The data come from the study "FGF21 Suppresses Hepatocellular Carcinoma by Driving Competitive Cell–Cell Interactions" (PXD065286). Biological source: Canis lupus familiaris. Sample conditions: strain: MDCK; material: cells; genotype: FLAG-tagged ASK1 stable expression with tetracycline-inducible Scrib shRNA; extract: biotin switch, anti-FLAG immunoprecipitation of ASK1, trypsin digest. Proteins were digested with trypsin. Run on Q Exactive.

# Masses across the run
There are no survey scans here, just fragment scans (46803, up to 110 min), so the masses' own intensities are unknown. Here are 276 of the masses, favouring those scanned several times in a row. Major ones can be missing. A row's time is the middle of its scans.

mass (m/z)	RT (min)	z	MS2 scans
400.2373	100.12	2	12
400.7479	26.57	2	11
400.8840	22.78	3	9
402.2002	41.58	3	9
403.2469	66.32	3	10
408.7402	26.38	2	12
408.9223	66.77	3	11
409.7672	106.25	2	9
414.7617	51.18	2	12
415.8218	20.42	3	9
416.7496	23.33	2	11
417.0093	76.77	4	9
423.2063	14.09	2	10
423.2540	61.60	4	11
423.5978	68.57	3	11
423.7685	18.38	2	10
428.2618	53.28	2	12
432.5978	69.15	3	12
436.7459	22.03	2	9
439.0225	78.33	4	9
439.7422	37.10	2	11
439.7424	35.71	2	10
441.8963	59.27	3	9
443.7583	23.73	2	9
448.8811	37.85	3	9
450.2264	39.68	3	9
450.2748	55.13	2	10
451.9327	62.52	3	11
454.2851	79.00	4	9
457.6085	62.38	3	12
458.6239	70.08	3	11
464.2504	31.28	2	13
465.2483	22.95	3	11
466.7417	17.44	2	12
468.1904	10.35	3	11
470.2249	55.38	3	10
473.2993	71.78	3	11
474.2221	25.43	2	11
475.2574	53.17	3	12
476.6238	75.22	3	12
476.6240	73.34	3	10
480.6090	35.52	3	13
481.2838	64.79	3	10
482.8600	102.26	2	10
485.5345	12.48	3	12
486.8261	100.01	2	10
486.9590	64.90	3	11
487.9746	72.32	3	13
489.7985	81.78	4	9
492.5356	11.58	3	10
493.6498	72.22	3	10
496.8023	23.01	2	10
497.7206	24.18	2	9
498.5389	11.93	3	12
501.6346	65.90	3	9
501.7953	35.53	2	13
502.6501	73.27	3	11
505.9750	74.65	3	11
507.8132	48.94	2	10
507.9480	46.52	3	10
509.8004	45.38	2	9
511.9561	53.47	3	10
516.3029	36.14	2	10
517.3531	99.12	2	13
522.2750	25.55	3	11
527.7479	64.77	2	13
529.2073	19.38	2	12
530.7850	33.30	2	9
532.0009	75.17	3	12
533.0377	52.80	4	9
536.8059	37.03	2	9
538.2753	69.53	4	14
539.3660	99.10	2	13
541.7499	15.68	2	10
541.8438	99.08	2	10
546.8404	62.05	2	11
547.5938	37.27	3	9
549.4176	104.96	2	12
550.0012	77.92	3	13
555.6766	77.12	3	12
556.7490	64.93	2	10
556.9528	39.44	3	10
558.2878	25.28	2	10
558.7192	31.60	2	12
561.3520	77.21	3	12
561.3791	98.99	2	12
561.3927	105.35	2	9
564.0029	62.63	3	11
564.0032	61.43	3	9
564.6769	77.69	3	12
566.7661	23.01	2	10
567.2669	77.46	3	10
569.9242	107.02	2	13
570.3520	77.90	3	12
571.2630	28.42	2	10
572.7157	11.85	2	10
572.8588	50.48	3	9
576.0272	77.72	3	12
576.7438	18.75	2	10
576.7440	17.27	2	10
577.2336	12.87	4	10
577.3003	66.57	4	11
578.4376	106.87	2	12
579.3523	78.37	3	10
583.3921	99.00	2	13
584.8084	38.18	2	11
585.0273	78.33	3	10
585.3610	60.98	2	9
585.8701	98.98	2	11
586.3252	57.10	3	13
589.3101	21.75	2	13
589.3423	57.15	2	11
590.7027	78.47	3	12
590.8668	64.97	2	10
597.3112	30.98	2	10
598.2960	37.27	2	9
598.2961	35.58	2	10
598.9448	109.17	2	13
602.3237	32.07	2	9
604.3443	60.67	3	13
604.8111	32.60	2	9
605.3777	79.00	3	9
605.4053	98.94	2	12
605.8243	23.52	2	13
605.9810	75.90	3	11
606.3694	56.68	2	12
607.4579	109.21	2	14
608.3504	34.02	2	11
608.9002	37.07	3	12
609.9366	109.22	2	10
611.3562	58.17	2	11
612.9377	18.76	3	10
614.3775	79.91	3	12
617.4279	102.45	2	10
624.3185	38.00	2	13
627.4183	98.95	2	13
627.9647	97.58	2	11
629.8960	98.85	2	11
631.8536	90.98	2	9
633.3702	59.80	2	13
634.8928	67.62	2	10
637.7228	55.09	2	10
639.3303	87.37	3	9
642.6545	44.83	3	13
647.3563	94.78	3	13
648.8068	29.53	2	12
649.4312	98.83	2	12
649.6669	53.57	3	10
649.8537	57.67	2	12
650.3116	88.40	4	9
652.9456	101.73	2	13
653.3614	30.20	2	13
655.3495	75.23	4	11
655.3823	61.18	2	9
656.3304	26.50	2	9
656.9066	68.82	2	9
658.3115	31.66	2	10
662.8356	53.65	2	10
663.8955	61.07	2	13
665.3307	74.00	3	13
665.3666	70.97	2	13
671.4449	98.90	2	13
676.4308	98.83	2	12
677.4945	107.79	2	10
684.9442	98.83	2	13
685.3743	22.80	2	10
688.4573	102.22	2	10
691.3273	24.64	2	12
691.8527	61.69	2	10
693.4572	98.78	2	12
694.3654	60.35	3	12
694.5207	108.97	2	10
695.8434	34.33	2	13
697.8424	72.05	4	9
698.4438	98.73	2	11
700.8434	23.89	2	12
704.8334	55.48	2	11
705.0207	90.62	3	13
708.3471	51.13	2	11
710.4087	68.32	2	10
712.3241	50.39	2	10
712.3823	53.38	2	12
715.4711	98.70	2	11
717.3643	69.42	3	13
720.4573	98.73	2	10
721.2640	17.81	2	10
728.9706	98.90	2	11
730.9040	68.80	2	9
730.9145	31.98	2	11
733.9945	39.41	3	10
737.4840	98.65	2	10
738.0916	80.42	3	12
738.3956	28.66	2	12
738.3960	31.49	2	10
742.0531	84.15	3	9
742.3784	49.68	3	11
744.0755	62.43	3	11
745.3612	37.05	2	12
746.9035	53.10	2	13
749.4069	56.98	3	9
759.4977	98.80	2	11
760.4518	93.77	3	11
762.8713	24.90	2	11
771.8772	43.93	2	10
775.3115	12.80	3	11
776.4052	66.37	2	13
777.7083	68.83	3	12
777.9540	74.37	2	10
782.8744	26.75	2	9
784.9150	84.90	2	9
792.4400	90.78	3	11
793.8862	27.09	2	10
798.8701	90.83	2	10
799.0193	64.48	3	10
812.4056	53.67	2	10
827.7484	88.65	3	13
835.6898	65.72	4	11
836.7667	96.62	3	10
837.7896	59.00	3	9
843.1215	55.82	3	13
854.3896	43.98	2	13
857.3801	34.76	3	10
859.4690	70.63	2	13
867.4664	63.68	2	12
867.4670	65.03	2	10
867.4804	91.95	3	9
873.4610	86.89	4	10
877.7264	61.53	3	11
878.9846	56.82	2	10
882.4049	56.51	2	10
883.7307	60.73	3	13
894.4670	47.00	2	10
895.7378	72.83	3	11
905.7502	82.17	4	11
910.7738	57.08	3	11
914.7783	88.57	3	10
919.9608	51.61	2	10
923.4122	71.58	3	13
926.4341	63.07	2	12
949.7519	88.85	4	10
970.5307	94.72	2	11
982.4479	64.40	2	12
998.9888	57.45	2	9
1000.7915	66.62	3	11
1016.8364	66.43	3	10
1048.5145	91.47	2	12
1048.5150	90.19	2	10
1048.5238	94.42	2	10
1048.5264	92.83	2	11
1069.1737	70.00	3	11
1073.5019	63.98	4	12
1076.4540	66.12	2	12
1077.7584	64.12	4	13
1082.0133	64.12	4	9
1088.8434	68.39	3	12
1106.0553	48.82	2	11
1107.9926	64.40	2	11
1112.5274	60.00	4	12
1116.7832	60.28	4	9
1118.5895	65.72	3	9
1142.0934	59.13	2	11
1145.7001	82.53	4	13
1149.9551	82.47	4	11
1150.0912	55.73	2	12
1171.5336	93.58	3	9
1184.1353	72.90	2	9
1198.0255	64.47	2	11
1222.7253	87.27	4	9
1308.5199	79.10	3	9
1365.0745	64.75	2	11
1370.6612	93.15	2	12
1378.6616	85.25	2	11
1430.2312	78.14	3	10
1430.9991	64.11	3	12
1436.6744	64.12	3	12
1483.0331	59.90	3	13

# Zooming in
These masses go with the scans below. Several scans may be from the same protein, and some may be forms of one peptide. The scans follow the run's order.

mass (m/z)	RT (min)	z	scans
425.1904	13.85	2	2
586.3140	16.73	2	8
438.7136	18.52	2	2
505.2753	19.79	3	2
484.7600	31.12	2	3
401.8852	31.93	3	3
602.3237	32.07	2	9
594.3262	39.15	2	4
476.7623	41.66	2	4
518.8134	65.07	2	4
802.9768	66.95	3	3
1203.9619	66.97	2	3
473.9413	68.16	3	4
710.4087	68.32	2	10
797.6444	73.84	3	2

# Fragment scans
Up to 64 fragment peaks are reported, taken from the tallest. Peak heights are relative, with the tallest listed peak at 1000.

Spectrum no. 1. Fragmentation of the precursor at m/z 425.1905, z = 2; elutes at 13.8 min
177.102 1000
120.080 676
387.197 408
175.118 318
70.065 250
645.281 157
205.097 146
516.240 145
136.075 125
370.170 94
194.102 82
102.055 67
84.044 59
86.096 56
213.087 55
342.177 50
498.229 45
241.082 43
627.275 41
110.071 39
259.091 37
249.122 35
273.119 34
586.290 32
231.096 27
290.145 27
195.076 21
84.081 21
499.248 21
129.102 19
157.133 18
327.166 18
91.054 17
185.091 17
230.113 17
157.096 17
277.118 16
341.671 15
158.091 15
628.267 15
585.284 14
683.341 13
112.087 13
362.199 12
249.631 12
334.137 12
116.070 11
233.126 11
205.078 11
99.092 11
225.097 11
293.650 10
Annotated peaks: 70.065 immonium P, 84.044 immonium E-H2O, 102.055 immonium E, 112.087 immonium R-NH3, 120.080 immonium F, 158.091 y1-NH3+, 175.118 y1+, 177.102 a2+, 185.091 PD-CO internal, 205.097 b2+, 213.087 PD internal, 231.096 EE-CO internal, 241.082 EE-H2O internal, 249.122 FE-CO internal, 259.091 EE internal, 273.119 y2-NH3+, 277.118 FE internal, 290.145 y2+, 334.137 b3+, 370.170 y3-NH3+, 387.197 y3+, 498.229 y4-H2O+, 516.240 y4+, 627.275 y5-H2O+, 645.281 y5+
Putative IDs:
  GFEEPDR - 99%

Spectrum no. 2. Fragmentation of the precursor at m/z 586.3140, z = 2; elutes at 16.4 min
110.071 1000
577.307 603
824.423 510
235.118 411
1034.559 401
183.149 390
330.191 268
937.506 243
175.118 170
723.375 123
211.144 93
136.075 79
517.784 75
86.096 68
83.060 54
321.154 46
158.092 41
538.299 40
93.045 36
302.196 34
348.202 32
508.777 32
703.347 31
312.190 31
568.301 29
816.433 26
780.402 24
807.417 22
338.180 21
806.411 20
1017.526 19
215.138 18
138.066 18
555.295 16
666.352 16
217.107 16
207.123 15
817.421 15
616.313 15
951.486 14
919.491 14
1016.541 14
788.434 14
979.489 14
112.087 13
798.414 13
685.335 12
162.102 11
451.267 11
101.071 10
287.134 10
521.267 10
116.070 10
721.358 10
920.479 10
Annotated peaks: 86.096 immonium L/I, 101.071 immonium Q, 110.071 immonium H, 112.087 immonium R-NH3, 136.075 immonium Y, 158.092 y1-NH3+, 175.118 y1+, 183.149 PI-CO internal, 207.123 a2+, 211.144 PI internal, 215.138 IT internal, 217.107 b2-H2O+, 235.118 b2+, 287.134 TGQ internal, 312.190 PIT internal, 321.154 y2-NH3+, 330.191 b3-H2O+, 338.180 y2+, 348.202 b3+, 451.267 y3+, 508.777 y9-H2O++, 517.784 y9++, 521.267 y4-NH3+, 538.299 y4+, 577.307 precursor-H2O++, 616.313 b6-H2O+, 666.352 y5+, 703.347 b7-H2O+, 721.358 b7+, 723.375 y6+, 806.411 y7-H2O+, 816.433 b8-H2O+, 817.421 b8-NH3+, 824.423 y7+, 919.491 y8-H2O+, 920.479 y8-NH3+, 937.506 y8+, 979.489 b9-H2O+, 1016.541 y9-H2O+, 1017.526 y9-NH3+, 1034.559 y9+
Putative IDs:
  HPITGQSLYR - 99%

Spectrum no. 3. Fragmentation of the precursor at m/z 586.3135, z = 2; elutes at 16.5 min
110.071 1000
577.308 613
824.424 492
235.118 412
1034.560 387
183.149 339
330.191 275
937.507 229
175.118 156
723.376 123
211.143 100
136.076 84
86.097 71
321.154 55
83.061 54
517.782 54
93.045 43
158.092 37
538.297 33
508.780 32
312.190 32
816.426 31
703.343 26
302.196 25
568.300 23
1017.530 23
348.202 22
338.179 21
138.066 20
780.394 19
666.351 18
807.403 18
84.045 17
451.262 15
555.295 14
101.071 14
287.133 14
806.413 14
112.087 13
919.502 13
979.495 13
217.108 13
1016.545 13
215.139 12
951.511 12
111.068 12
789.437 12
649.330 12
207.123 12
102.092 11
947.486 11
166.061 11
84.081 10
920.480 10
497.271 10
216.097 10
The same precursor as scan 2 and at about the same time. Shared peaks include scan 2's y3+, y4+, y5+, y6+, y7+, y8+, y9+ and y9++.
Annotated peaks: 84.045 immonium Q-NH3, 86.097 immonium L/I, 101.071 immonium Q, 110.071 immonium H, 112.087 immonium R-NH3, 136.076 immonium Y, 158.092 y1-NH3+, 175.118 y1+, 183.149 PI-CO internal, 207.123 a2+, 211.143 PI internal, 215.139 IT internal, 216.097 QS internal, 217.108 b2-H2O+, 235.118 b2+, 287.133 TGQ internal, 312.190 PIT internal, 321.154 y2-NH3+, 330.191 b3-H2O+, 338.179 y2+, 348.202 b3+, 451.262 y3+, 497.271 PITGQ internal, 508.780 y9-H2O++, 517.782 y9++, 538.297 y4+, 577.308 precursor-H2O++, 649.330 y5-NH3+, 666.351 y5+, 723.376 y6+, 806.413 y7-H2O+, 807.403 y7-NH3+, 824.424 y7+, 919.502 y8-H2O+, 920.480 y8-NH3+, 937.507 y8+, 979.495 b9-H2O+, 1016.545 y9-H2O+, 1017.530 y9-NH3+, 1034.560 y9+
Putative IDs:
  HPITGQSLYR - 99%

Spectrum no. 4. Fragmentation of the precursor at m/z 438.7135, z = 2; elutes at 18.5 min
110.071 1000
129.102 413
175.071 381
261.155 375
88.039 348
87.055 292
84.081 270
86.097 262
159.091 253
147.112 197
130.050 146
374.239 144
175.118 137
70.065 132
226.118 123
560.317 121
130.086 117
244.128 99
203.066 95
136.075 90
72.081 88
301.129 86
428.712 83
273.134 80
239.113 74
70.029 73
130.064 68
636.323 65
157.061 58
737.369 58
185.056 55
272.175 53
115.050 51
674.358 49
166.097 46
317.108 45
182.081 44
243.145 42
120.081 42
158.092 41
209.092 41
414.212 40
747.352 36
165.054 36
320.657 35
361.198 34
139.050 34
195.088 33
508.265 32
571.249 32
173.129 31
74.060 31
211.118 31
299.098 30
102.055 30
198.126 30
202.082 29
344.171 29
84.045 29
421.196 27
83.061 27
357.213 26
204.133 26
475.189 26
Annotated peaks: 84.081 immonium K-NH3, 86.097 immonium L/I, 87.055 immonium N, 88.039 a1+, 129.102 y1-H2O+, 130.086 y1-NH3+, 147.112 y1+, 159.091 immonium W, 175.071 a2+, 185.056 b2-H2O+, 203.066 b2+, 243.145 y2-H2O+, 244.128 y2-NH3+, 261.155 y2+, 299.098 b3-H2O+, 317.108 b3+, 357.213 y3-NH3+, 374.239 y3+, 414.212 NWI internal, 560.317 y4+, 674.358 y5+
Putative IDs:
  DSNWINK - 99%

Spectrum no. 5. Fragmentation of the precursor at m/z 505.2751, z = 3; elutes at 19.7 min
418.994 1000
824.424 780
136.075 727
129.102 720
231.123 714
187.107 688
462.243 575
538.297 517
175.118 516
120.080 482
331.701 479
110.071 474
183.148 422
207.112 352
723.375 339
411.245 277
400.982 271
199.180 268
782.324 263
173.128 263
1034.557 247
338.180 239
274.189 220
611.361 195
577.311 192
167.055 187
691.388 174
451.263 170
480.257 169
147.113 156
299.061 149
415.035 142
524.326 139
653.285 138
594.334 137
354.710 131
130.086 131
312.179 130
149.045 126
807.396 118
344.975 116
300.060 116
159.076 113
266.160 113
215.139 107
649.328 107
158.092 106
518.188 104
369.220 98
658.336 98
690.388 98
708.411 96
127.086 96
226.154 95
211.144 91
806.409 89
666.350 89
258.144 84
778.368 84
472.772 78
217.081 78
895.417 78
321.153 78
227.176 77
Against scan 2, this peptide measures about 342.19 Da heavier. Shared peaks include that scan's y1+, y2+, y3+, y4+, y5+, y6+, y7+ and y9+. Shifted by that mass: that scan's b2+ to 577.311 (b5+ here), b3+ to 690.388 (b6+ here).
Annotated peaks: 110.071 immonium H, 136.075 immonium Y, 158.092 y1-NH3+, 159.076 TG internal, 175.118 y1+, 183.148 PI-CO internal, 187.107 a2+, 211.144 PI internal, 215.139 IT internal, 266.160 KH internal, 321.153 y2-NH3+, 338.180 y2+, 451.263 y3+, 462.243 b4-H2O+, 480.257 b4+, 538.297 y4+, 577.311 b5+, 649.328 y5-NH3+, 666.350 y5+, 690.388 b6+, 691.388 y12-NH3++, 723.375 y6+, 806.409 y7-H2O+, 807.396 y7-NH3+, 824.424 y7+, 1034.557 y9+
Putative IDs:
  DVKHPITGQSLYR - 99%
Looks chimeric with: QEYDESGPSIVHR, charge 3, m/z 506.24; its peaks: 312.179 y2+, 411.245 y3+, 524.326 y4+, 611.361 y5+, 708.411 y6+

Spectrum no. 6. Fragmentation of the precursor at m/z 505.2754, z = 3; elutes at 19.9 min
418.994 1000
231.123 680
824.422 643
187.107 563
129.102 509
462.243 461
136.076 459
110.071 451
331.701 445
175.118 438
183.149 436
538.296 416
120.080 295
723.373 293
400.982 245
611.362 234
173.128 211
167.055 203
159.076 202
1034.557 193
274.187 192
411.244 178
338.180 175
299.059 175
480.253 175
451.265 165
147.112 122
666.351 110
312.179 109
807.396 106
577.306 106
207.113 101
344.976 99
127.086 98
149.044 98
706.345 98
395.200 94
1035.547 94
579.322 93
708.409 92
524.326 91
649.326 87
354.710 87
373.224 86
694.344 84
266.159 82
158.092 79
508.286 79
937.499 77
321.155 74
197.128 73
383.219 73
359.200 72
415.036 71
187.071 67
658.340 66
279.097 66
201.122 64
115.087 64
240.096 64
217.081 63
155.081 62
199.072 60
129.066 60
Same precursor as scan 5 and at about the same time. Shared peaks include that scan's y1+, y2+, y3+, y4+, y5+, y6+, y7+ and y9+.
Annotated peaks: 110.071 immonium H, 136.076 immonium Y, 158.092 y1-NH3+, 159.076 TG internal, 173.128 SL-CO internal, 175.118 y1+, 187.107 a2+, 201.122 SL internal, 266.159 KH internal, 321.155 y2-NH3+, 338.180 y2+, 451.265 y3+, 462.243 b4-H2O+, 480.253 b4+, 538.296 y4+, 577.306 b5+, 649.326 y5-NH3+, 666.351 y5+, 706.345 y6-NH3+, 723.373 y6+, 807.396 y7-NH3+, 824.422 y7+, 937.499 y8+, 1034.557 y9+
Putative IDs:
  DVKHPITGQSLYR - 99%
Looks chimeric with: QEYDESGPSIVHR, charge 3, m/z 506.24; its peaks: 411.244 y3+, 524.326 y4+, 611.362 y5+, 708.409 y6+

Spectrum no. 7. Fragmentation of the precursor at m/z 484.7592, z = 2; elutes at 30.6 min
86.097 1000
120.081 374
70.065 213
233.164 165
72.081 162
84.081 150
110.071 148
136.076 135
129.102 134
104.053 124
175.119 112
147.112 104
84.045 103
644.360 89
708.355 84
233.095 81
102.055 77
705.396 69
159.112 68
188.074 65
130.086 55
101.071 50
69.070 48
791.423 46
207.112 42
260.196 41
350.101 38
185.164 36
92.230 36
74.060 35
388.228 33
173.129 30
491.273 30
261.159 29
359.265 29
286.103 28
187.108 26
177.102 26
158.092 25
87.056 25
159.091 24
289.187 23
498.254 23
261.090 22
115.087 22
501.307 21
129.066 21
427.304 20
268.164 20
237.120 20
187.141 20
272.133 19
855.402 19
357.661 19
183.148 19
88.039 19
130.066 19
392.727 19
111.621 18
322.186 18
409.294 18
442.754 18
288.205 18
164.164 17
Annotated peaks: 72.081 immonium V, 84.081 immonium K-NH3, 86.097 immonium L/I, 88.039 immonium D, 104.053 immonium M, 120.081 immonium F, 129.102 y1-H2O+, 130.086 y1-NH3+, 147.112 y1+, 233.164 a2+, 260.196 y2+, 261.159 b2+, 350.101 SDM(ox) internal, 359.265 y3+, 644.360 y6-CH4SO+, 708.355 y6+, 791.423 y7-CH4SO+
Putative IDs:
  IFSDM(ox)VLK - 90%

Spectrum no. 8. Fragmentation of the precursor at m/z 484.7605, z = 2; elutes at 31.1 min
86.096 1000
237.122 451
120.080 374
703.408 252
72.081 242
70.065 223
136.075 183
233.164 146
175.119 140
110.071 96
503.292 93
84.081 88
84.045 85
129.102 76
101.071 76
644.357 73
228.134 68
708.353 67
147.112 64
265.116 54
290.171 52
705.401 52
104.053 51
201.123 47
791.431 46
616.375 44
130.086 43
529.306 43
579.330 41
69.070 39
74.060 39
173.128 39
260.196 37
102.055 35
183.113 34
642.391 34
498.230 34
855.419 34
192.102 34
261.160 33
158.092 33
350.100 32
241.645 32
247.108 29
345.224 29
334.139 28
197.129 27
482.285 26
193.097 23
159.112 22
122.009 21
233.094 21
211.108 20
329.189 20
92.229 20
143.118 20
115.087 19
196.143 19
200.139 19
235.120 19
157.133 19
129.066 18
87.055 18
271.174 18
Same precursor as scan 7. The peaks in common include that scan's b2+, y1+, y2+ and y6+.
Annotated peaks: 72.081 immonium V, 84.081 immonium K-NH3, 86.096 immonium L/I, 104.053 immonium M, 120.080 immonium F, 129.102 y1-H2O+, 130.086 y1-NH3+, 147.112 y1+, 233.164 a2+, 247.108 M(ox)V internal, 260.196 y2+, 261.160 b2+, 350.100 SDM(ox) internal, 644.357 y6-CH4SO+, 708.353 y6+, 791.431 y7-CH4SO+, 855.419 y7+
Putative IDs:
  IFSDM(ox)VLK - 95%

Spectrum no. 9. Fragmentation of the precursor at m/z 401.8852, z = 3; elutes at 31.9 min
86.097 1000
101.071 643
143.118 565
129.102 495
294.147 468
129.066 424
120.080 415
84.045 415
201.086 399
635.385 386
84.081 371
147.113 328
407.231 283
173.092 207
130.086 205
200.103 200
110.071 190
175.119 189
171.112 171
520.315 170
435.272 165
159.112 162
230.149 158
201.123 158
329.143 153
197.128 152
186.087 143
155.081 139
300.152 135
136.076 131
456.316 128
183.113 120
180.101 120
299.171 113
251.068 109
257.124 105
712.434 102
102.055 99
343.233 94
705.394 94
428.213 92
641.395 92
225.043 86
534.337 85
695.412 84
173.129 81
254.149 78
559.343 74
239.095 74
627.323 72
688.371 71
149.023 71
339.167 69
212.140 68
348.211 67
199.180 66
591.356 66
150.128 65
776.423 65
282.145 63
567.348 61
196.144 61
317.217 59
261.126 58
Annotated peaks: 84.045 immonium E-H2O, 84.081 immonium K-NH3, 86.097 immonium L/I, 101.071 a2+, 102.055 immonium E, 129.066 b2+, 129.102 y1-H2O+, 130.086 y1-NH3+, 147.113 y1+, 200.103 b3+, 230.149 y2-CH4SO+, 257.124 AGQ internal, 294.147 y2+, 299.171 GQL internal, 329.143 b4+, 343.233 y3-CH4SO+, 407.231 y3+, 428.213 b5+, 456.316 y4-CH4SO+, 520.315 y4+, 641.395 y6-CH4SO+, 688.371 y6-NH3+, 705.394 y6+, 712.434 y7-CH4SO+
Putative IDs:
  GAAEVAGQLIM(ox)K - 99%

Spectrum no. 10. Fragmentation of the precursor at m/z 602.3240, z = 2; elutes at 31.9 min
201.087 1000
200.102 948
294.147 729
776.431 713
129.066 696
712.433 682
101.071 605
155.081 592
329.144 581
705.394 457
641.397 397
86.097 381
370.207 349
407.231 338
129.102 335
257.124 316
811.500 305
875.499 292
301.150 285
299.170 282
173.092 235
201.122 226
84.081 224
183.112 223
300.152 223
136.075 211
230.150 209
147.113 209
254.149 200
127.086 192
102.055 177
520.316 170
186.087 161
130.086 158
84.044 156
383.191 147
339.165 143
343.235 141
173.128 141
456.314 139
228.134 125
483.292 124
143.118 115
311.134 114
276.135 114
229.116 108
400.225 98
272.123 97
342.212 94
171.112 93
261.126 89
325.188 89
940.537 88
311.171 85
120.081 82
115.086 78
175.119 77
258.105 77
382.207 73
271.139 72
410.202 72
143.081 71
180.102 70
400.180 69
The same neutral mass as scan 9, in a different charge state and at about the same time. Recurring here: that scan's b2+, b3+, b4+, y1+, y2+, y3+, y4+ and y6+.
Annotated peaks: 84.044 immonium E-H2O, 84.081 immonium K-NH3, 86.097 immonium L/I, 101.071 a2+, 102.055 immonium E, 115.086 AA-CO internal, 129.066 b2+, 129.102 y1-H2O+, 130.086 y1-NH3+, 143.081 AA internal, 143.118 VA-CO internal, 147.113 y1+, 171.112 VA internal, 173.092 AE-CO internal, 186.087 GQ internal, 200.102 b3+, 201.087 AE internal, 201.122 EV-CO internal, 228.134 VAG internal, 229.116 EV internal, 230.150 y2-CH4SO+, 257.124 AGQ internal, 261.126 IM(ox) internal, 272.123 AAE internal, 276.135 y2-H2O+, 294.147 y2+, 299.170 GQL internal, 301.150 a4+, 311.134 b4-H2O+, 329.144 b4+, 343.235 y3-CH4SO+, 370.207 AGQL internal, 407.231 y3+, 410.202 b5-H2O+, 456.314 y4-CH4SO+, 520.316 y4+, 641.397 y6-CH4SO+, 705.394 y6+, 712.433 y7-CH4SO+, 776.431 y7+, 811.500 y8-CH4SO+, 875.499 y8+, 940.537 y9-CH4SO+
Putative IDs:
  GAAEVAGQLIM(ox)K - 99%

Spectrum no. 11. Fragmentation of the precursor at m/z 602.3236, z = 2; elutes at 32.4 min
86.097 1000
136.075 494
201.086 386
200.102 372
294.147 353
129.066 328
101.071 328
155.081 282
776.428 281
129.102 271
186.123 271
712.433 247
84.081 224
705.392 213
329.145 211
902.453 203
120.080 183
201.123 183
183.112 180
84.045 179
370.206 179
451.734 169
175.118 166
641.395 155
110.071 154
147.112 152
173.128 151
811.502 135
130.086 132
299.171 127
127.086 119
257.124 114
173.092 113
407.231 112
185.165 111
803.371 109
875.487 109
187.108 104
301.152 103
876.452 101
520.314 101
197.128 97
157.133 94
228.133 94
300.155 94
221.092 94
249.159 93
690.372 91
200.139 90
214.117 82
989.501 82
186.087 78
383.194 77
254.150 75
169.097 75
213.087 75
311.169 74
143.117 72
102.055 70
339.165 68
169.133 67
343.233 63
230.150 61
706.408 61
The same precursor as scan 10 and at about the same time. Shared peaks include that scan's b3+, b4+, y1+, y2+, y3+, y4+, y6+ and y7+.
Annotated peaks: 84.045 immonium E-H2O, 84.081 immonium K-NH3, 86.097 immonium L/I, 101.071 a2+, 102.055 immonium E, 129.066 b2+, 129.102 y1-H2O+, 130.086 y1-NH3+, 147.112 y1+, 200.102 b3+, 228.133 VAG internal, 230.150 y2-CH4SO+, 257.124 AGQ internal, 294.147 y2+, 299.171 GQL internal, 300.155 AEV internal, 301.152 a4+, 329.145 b4+, 343.233 y3-CH4SO+, 370.206 AGQL internal, 407.231 y3+, 520.314 y4+, 641.395 y6-CH4SO+, 705.392 y6+, 712.433 y7-CH4SO+, 776.428 y7+, 811.502 y8-CH4SO+
Putative IDs:
  GAAEVAGQLIM(ox)K - 99%

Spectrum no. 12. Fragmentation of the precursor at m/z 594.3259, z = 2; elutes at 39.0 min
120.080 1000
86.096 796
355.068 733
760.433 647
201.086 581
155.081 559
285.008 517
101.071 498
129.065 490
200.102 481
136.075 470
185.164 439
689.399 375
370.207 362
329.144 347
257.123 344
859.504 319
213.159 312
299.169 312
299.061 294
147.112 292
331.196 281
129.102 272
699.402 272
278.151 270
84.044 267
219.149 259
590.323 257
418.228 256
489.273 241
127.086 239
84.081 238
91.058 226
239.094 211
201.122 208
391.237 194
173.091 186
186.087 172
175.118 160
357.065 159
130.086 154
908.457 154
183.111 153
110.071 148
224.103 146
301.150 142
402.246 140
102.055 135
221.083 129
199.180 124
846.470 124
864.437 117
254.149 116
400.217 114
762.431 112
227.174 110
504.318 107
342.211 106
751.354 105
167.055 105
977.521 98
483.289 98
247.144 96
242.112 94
Against scan 11, this peptide measures about 16.00 Da lighter. Shared peaks include scan 11's b2+, b3+, b4+ and y1+. Moved by the same mass: scan 11's y2+ to 278.151, y3+ to 391.237, y4+ to 504.318, y6+ to 689.399, y7+ to 760.433.
Annotated peaks: 84.044 immonium E-H2O, 84.081 immonium K-NH3, 86.096 immonium L/I, 101.071 a2+, 102.055 immonium E, 129.065 b2+, 129.102 y1-H2O+, 130.086 y1-NH3+, 147.112 y1+, 200.102 b3+, 257.123 AGQ internal, 278.151 y2+, 299.169 GQL internal, 301.150 a4+, 329.144 b4+, 370.207 AGQL internal, 391.237 y3+, 504.318 y4+, 689.399 y6+, 760.433 y7+, 859.504 y8+
Putative IDs:
  GAAEVAGQLIMK - 99%

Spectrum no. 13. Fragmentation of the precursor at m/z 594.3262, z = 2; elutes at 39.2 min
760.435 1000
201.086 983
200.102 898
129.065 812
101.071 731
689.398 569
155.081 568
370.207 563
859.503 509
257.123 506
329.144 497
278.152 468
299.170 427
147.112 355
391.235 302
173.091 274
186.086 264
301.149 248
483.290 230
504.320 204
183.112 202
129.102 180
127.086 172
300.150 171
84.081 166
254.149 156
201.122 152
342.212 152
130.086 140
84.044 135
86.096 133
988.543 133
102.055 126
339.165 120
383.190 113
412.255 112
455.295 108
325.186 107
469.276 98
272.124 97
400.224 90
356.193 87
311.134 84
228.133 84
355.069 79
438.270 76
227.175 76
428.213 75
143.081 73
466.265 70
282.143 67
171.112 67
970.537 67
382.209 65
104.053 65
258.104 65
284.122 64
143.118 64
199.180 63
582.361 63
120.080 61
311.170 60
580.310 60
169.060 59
Same precursor as scan 12 and at about the same time. The peaks in common include that scan's b4+, y1+, y2+, y3+, y4+, y6+, y7+ and y8+.
Annotated peaks: 84.044 immonium E-H2O, 84.081 immonium K-NH3, 86.096 immonium L/I, 101.071 a2+, 102.055 immonium E, 104.053 immonium M, 129.065 b2+, 129.102 y1-H2O+, 130.086 y1-NH3+, 143.081 AA internal, 143.118 VA-CO internal, 147.112 y1+, 171.112 VA internal, 173.091 AE-CO internal, 186.086 GQ internal, 199.180 LI-CO internal, 200.102 b3+, 201.086 AE internal, 227.175 LI internal, 228.133 VAG internal, 257.123 AGQ internal, 272.124 AAE internal, 278.152 y2+, 299.170 GQL internal, 301.149 a4+, 311.134 b4-H2O+, 329.144 b4+, 356.193 VAGQ internal, 370.207 AGQL internal, 391.235 y3+, 412.255 GQLI internal, 428.213 b5+, 504.320 y4+, 689.398 y6+, 760.435 y7+, 859.503 y8+, 970.537 y9-H2O+, 988.543 y9+
Putative IDs:
  GAAEVAGQLIMK - 99%

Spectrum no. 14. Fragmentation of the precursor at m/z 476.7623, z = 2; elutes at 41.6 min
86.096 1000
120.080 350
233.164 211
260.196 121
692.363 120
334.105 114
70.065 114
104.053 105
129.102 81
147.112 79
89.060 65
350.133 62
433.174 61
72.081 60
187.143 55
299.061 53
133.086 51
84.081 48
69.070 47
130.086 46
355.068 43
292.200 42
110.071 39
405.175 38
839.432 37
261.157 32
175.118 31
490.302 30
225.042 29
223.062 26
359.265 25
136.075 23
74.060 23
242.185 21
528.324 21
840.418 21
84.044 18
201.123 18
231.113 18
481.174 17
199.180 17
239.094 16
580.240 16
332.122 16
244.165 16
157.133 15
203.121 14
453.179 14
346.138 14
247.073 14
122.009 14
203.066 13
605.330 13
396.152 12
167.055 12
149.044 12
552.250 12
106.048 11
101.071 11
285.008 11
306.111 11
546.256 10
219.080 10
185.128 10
Relative to scan 7, this peptide measures about 15.99 Da lighter. The peaks in common include scan 7's b2+, y1+, y2+ and y3+. Shifted by that mass: scan 7's y6+ to 692.363.
Annotated peaks: 72.081 immonium V, 84.081 immonium K-NH3, 86.096 immonium L/I, 104.053 immonium M, 120.080 immonium F, 129.102 y1-H2O+, 130.086 y1-NH3+, 147.112 y1+, 203.066 SD internal, 203.121 MV-CO internal, 219.080 DM-CO internal, 231.113 MV internal, 233.164 a2+, 242.185 y2-H2O+, 247.073 DM internal, 260.196 y2+, 261.157 b2+, 332.122 FSD-H2O internal, 334.105 SDM internal, 350.133 FSD internal, 359.265 y3+, 433.174 SDMV internal, 481.174 FSDM internal, 490.302 y4+, 605.330 y5+, 692.363 y6+, 839.432 y7+
Putative IDs:
  IFSDMVLK - 99%

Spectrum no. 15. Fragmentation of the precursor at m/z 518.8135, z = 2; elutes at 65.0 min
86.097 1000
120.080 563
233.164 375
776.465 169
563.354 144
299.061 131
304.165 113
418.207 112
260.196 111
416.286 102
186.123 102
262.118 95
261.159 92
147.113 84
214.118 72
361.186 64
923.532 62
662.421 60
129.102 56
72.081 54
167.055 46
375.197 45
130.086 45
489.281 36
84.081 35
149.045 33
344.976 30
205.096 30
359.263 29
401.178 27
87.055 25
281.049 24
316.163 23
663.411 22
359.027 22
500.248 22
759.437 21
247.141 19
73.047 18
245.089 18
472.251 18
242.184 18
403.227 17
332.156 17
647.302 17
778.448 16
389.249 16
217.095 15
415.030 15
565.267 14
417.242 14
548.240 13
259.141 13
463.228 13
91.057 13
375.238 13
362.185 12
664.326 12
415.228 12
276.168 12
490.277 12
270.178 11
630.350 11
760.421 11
Annotated peaks: 72.081 immonium V, 84.081 immonium K-NH3, 86.097 immonium L/I, 87.055 immonium N, 120.080 immonium F, 129.102 y1-H2O+, 130.086 y1-NH3+, 147.113 y1+, 186.123 NV-CO internal, 205.096 FG internal, 214.118 NV internal, 233.164 a2+, 242.184 y2-H2O+, 247.141 VF internal, 260.196 y2+, 261.159 b2+, 262.118 FN internal, 270.178 GVI internal, 304.165 VFG internal, 359.263 y3+, 361.186 FNV internal, 416.286 y4+, 418.207 NVFG internal, 563.354 y5+, 662.421 y6+, 759.437 y7-NH3+, 776.465 y7+, 923.532 y8+
Putative IDs:
  IFNVFGVIK - 99%

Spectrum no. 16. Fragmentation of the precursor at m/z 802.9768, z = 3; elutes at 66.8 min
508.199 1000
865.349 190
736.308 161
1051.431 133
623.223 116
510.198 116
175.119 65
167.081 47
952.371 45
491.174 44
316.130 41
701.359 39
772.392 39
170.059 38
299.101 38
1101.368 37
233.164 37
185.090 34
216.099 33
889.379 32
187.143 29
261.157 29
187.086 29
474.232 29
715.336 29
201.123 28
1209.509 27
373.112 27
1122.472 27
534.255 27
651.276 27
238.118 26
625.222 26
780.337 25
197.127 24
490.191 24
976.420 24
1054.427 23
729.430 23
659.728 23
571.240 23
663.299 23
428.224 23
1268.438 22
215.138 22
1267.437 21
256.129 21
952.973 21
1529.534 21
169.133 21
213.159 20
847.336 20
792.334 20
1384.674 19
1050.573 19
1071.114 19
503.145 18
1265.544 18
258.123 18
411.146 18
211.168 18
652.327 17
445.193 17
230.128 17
Annotated peaks: 167.081 PS-H2O internal, 175.119 y1+, 185.090 PS internal, 230.128 AW-CO internal, 233.164 a2+, 238.118 PSA-H2O internal, 256.129 PSA internal, 258.123 AW internal, 261.157 b2+, 316.130 WE internal, 411.146 y3+, 490.191 y4-H2O+, 491.174 y4-NH3+, 508.199 y4+, 623.223 y5+, 651.276 b5+, 736.308 y6+, 847.336 y7-H2O+, 865.349 y7+, 952.371 b8+, 1051.431 y8+, 1101.368 b9+, 1122.472 y9+, 1209.509 y10+, 1267.437 b11-H2O+, 1268.438 b11-NH3+
Putative IDs:
  LFENM[+15.9949]EGDC[+45.9877]PSAWEIDPSC[+45.9877]R - 90%

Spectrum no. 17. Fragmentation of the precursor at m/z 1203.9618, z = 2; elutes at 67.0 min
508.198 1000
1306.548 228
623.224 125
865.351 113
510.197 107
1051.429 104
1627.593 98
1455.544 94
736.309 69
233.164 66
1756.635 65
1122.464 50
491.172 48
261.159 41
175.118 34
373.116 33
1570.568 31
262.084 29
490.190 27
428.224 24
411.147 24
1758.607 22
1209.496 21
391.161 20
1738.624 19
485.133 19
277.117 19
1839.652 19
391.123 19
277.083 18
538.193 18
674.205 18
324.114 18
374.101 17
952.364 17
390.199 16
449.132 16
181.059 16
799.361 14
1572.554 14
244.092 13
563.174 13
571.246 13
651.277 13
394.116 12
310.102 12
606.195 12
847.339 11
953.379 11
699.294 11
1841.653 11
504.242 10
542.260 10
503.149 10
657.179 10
The same neutral mass as scan 16, in a different charge state and at about the same time. Recurring here: scan 16's y3+, y4+, y5+, y6+, y7+, y8+, y9+ and y10+.
Annotated peaks: 175.118 y1+, 233.164 a2+, 244.092 EN internal, 261.159 b2+, 262.084 NM[+15.9949] internal, 277.083 M[+15.9949]E internal, 277.117 FE internal, 324.114 y2+, 373.116 ENM[+15.9949]-H2O internal, 390.199 b3+, 391.123 ENM[+15.9949] internal, 391.161 FEN internal, 394.116 y3-NH3+, 411.147 y3+, 449.132 M[+15.9949]EGD internal, 490.190 y4-H2O+, 491.172 y4-NH3+, 504.242 b4+, 508.198 y4+, 538.193 FENM[+15.9949] internal, 571.246 PSAWE internal, 606.195 y5-NH3+, 623.224 y5+, 651.277 b5+, 736.309 y6+, 847.339 y7-H2O+, 865.351 y7+, 952.364 b8+, 1051.429 y8+, 1122.464 y9+, 1209.496 y10+, 1306.548 y11+, 1455.544 y12+, 1570.568 y13+, 1627.593 y14+, 1738.624 y15-H2O+, 1756.635 y15+
Putative IDs:
  LFENM[+15.9949]EGDC[+45.9877]PSAWEIDPSC[+45.9877]R - 90%

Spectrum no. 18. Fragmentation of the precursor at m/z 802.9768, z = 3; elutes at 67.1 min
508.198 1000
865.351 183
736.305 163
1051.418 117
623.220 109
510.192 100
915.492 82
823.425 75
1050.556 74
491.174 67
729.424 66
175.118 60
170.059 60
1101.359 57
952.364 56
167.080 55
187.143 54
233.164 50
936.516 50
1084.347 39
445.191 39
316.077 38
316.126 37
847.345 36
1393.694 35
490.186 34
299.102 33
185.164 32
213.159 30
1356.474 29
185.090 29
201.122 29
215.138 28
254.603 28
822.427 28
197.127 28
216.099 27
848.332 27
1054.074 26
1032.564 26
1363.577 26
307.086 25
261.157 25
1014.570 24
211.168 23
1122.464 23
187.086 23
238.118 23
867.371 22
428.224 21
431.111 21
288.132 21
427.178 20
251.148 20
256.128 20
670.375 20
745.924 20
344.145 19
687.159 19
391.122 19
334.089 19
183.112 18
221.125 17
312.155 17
The same precursor as scan 16 and at about the same time. Shared peaks include that scan's b9+, y1+, y4+, y5+, y6+, y7+, y8+ and y9+.
Annotated peaks: 167.080 PS-H2O internal, 175.118 y1+, 185.090 PS internal, 233.164 a2+, 238.118 PSA-H2O internal, 254.603 y4++, 256.128 PSA internal, 261.157 b2+, 288.132 WE-CO internal, 307.086 y2-NH3+, 316.077 C[+45.9877]PS-H2O internal, 316.126 WE internal, 334.089 C[+45.9877]PS internal, 391.122 ENM[+15.9949] internal, 490.186 y4-H2O+, 491.174 y4-NH3+, 508.198 y4+, 623.220 y5+, 736.305 y6+, 847.345 y7-H2O+, 848.332 y7-NH3+, 865.351 y7+, 952.364 b8+, 1051.418 y8+, 1084.347 b9-NH3+, 1101.359 b9+, 1122.464 y9+, 1356.474 b12+
Putative IDs:
  LFENM[+15.9949]EGDC[+45.9877]PSAWEIDPSC[+45.9877]R - 90%

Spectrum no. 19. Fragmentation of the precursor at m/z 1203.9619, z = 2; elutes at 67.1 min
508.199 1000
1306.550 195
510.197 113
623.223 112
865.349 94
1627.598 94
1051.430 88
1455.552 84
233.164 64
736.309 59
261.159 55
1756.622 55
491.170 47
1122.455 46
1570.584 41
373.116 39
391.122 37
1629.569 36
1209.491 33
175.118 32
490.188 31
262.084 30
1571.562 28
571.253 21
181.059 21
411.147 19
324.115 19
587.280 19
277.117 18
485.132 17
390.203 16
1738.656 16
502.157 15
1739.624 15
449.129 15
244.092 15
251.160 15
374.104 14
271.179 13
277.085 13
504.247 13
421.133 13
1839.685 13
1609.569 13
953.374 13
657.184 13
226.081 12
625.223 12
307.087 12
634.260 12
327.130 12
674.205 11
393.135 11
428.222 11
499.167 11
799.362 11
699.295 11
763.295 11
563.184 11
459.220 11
Same precursor as scan 17 and at about the same time. The peaks in common include scan 17's y8+, y9+, y10+, y11+, y12+, y13+, y14+ and y15+.
Annotated peaks: 175.118 y1+, 226.081 EN-H2O internal, 233.164 a2+, 244.092 EN internal, 261.159 b2+, 262.084 NM[+15.9949] internal, 277.085 M[+15.9949]E internal, 277.117 FE internal, 307.087 y2-NH3+, 324.115 y2+, 390.203 b3+, 393.135 y3-H2O+, 411.147 y3+, 449.129 M[+15.9949]EGD internal, 490.188 y4-H2O+, 491.170 y4-NH3+, 504.247 b4+, 508.199 y4+, 571.253 PSAWE internal, 587.280 b5-CH4SO+, 623.223 y5+, 634.260 b5-NH3+, 736.309 y6+, 763.295 b6-NH3+, 865.349 y7+, 1051.430 y8+, 1122.455 y9+, 1209.491 y10+, 1306.550 y11+, 1455.552 y12+, 1570.584 y13+, 1609.569 y14-H2O+, 1627.598 y14+, 1738.656 y15-H2O+, 1739.624 y15-NH3+, 1756.622 y15+
Putative IDs:
  LFENM[+15.9949]EGDC[+45.9877]PSAWEIDPSC[+45.9877]R - 90%

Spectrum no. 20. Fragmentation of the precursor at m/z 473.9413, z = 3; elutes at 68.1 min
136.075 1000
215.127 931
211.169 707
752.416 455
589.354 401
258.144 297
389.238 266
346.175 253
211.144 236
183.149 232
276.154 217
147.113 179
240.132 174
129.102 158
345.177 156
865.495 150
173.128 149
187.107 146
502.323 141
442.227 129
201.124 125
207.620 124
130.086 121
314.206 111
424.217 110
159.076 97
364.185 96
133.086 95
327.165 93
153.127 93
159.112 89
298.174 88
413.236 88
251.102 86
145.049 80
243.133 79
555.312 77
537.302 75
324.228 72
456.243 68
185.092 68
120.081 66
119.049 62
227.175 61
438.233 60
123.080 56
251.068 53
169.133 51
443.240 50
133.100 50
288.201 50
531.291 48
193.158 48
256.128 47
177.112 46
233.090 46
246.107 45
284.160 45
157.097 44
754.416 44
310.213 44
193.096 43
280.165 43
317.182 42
Annotated peaks: 129.102 y1-H2O+, 130.086 y1-NH3+, 136.075 immonium Y, 147.113 y1+, 157.097 SP-CO internal, 159.076 SA internal, 159.112 a2+, 173.128 SL-CO internal, 183.149 PL-CO internal, 185.092 SP internal, 187.107 b2+, 201.124 SL internal, 211.144 PL internal, 227.175 LL internal, 233.090 YS-H2O internal, 240.132 b3-H2O+, 243.133 LE internal, 246.107 SAS internal, 251.102 YS internal, 256.128 ASP internal, 258.144 b3+, 276.154 y2+, 280.165 SPL-H2O internal, 298.174 SPL internal, 314.206 SLL internal, 317.182 a4+, 324.228 PLL internal, 327.165 b4-H2O+, 345.177 b4+, 346.175 LYS-H2O internal, 364.185 LYS internal, 389.238 y3+, 424.217 b5-H2O+, 442.227 b5+, 502.323 y4+, 537.302 b6-H2O+, 555.312 b6+, 589.354 y5+, 752.416 y6+, 865.495 y7+
Putative IDs:
  VSASPLLYSLLEK - 99%

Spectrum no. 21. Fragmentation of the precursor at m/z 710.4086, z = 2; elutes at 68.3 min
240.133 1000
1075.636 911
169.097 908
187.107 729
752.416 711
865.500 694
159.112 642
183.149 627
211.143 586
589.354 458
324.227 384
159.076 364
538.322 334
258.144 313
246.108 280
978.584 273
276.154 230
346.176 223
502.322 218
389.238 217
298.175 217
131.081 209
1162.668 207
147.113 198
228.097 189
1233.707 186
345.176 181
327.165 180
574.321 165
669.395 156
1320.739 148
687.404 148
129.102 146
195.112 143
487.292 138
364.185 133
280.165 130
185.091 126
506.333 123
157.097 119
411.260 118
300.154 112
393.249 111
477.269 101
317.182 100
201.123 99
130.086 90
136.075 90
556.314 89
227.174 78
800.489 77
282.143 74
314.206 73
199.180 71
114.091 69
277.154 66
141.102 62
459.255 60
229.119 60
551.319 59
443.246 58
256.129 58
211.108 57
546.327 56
The same neutral mass as scan 20, at another charge and at about the same time. Shared peaks include that scan's b4+, y1+, y2+, y3+, y4+, y5+, y6+ and y7+.
Annotated peaks: 129.102 y1-H2O+, 130.086 y1-NH3+, 131.081 SA-CO internal, 136.075 immonium Y, 147.113 y1+, 157.097 SP-CO internal, 159.076 SA internal, 159.112 a2+, 169.097 b2-H2O+, 183.149 PL-CO internal, 185.091 SP internal, 187.107 b2+, 199.180 LL-CO internal, 201.123 SL internal, 211.143 PL internal, 227.174 LL internal, 228.097 SAS-H2O internal, 240.133 b3-H2O+, 246.108 SAS internal, 256.129 ASP internal, 258.144 b3+, 276.154 y2+, 277.154 LY internal, 280.165 SPL-H2O internal, 298.175 SPL internal, 314.206 SLL internal, 317.182 a4+, 324.227 PLL internal, 327.165 b4-H2O+, 345.176 b4+, 346.176 LYS-H2O internal, 364.185 LYS internal, 389.238 y3+, 411.260 SPLL internal, 443.246 SLLE internal, 477.269 LLYS internal, 487.292 PLLY internal, 502.322 y4+, 538.322 y9++, 574.321 PLLYS internal, 589.354 y5+, 687.404 PLLYSL internal, 752.416 y6+, 865.500 y7+, 978.584 y8+, 1075.636 y9+, 1162.668 y10+, 1233.707 y11+, 1320.739 y12+
Putative IDs:
  VSASPLLYSLLEK - 99%

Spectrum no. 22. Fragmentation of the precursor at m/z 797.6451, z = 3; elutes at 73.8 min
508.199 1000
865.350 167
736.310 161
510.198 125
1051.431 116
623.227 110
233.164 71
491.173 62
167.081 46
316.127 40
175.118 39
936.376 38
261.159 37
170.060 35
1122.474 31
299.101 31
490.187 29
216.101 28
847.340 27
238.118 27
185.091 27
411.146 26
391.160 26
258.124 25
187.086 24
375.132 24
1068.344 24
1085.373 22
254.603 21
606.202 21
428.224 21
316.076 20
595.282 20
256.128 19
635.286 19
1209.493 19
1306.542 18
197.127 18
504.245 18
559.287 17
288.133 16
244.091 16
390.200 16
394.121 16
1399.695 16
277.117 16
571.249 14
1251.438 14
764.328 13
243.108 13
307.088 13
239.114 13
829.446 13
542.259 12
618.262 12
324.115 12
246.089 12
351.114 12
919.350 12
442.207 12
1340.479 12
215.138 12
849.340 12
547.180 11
Compared with scan 16, the neutral mass is about 16.00 Da lighter. Shared peaks include that scan's y3+, y4+, y5+, y6+, y7+, y8+, y9+ and y10+. Moved by the same mass: scan 16's b5+ to 635.286, b8+ to 936.376, b9+ to 1085.373.
Annotated peaks: 167.081 PS-H2O internal, 175.118 y1+, 185.091 PS internal, 233.164 a2+, 238.118 PSA-H2O internal, 244.091 EN internal, 246.089 y4-NH3++, 254.603 y4++, 256.128 PSA internal, 258.124 AW internal, 261.159 b2+, 277.117 FE internal, 288.133 WE-CO internal, 307.088 y2-NH3+, 316.127 WE internal, 324.115 y2+, 375.132 ENM internal, 390.200 b3+, 391.160 FEN internal, 394.121 y3-NH3+, 411.146 y3+, 442.207 PSAW internal, 490.187 y4-H2O+, 491.173 y4-NH3+, 504.245 b4+, 508.199 y4+, 571.249 PSAWE internal, 606.202 y5-NH3+, 618.262 b5-NH3+, 623.227 y5+, 635.286 b5+, 736.310 y6+, 764.328 b6+, 847.340 y7-H2O+, 865.350 y7+, 919.350 b8-NH3+, 936.376 b8+, 1051.431 y8+, 1068.344 b9-NH3+, 1085.373 b9+, 1122.474 y9+, 1209.493 y10+, 1251.438 b11-H2O+, 1306.542 y11+, 1340.479 b12+
Putative IDs:
  LFENMEGDC[+45.9877]PSAWEIDPSC[+45.9877]R - 90%

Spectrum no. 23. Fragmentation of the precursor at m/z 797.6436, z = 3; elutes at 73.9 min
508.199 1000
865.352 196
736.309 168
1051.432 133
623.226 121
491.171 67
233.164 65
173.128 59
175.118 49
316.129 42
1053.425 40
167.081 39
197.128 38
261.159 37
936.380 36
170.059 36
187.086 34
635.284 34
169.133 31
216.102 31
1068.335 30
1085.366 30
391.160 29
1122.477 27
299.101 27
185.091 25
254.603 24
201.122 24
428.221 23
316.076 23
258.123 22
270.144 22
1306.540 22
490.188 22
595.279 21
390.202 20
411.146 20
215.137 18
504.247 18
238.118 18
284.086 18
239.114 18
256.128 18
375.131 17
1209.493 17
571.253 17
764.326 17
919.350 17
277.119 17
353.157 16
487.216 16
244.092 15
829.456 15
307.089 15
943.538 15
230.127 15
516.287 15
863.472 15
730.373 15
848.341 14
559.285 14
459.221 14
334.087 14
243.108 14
Same precursor as scan 22 and at about the same time. Recurring here: scan 22's y4+, y4++, y5+, y6+, y7+, y8+, y9+ and y10+.
Annotated peaks: 167.081 PS-H2O internal, 175.118 y1+, 185.091 PS internal, 230.127 AW-CO internal, 233.164 a2+, 238.118 PSA-H2O internal, 244.092 EN internal, 254.603 y4++, 256.128 PSA internal, 258.123 AW internal, 261.159 b2+, 277.119 FE internal, 307.089 y2-NH3+, 316.076 C[+45.9877]PS-H2O internal, 316.129 WE internal, 334.087 C[+45.9877]PS internal, 375.131 ENM internal, 390.202 b3+, 391.160 FEN internal, 411.146 y3+, 487.216 b4-NH3+, 490.188 y4-H2O+, 491.171 y4-NH3+, 504.247 b4+, 508.199 y4+, 571.253 PSAWE internal, 623.226 y5+, 635.284 b5+, 736.309 y6+, 764.326 b6+, 865.352 y7+, 919.350 b8-NH3+, 936.380 b8+, 1051.432 y8+, 1068.335 b9-NH3+, 1085.366 b9+, 1122.477 y9+, 1209.493 y10+
Putative IDs:
  LFENMEGDC[+45.9877]PSAWEIDPSC[+45.9877]R - 90%

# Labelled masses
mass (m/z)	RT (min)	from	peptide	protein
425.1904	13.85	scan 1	GFEEPDR	TFRC
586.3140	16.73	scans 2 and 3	HPITGQSLYR	TFRC
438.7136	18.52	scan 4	DSNWINK	TFRC
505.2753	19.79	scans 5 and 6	DVKHPITGQSLYR	TFRC
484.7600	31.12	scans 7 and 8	IFSDM(ox)VLK	TFRC
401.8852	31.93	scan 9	GAAEVAGQLIM(ox)K	TFRC
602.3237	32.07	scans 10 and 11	GAAEVAGQLIM(ox)K	TFRC
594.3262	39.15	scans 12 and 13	GAAEVAGQLIMK	TFRC
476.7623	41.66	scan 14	IFSDMVLK	TFRC
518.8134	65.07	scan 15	IFNVFGVIK	TFRC
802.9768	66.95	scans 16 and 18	LFENM[+15.9949]EGDC[+45.9877]PSAWEIDPSC[+45.9877]R	TFRC
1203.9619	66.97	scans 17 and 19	LFENM[+15.9949]EGDC[+45.9877]PSAWEIDPSC[+45.9877]R	TFRC
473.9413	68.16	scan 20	VSASPLLYSLLEK	TFRC
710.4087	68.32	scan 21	VSASPLLYSLLEK	TFRC
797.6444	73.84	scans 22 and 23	LFENMEGDC[+45.9877]PSAWEIDPSC[+45.9877]R	TFRC

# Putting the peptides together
- Scans 1, 2, 3, 4, 5, 6, 7, 8, 9, 10, 11, 12, 13, 14, 15, 16, 17, 18, 19, 20, 21, 22 and 23: 9 peptides of Transferrin receptor protein 1 (TFRC, Q9GLD3). These scans cover residues 355-374, 396-411, 442-449, 506-518, 522-541 and 599-610 of its 770 residues.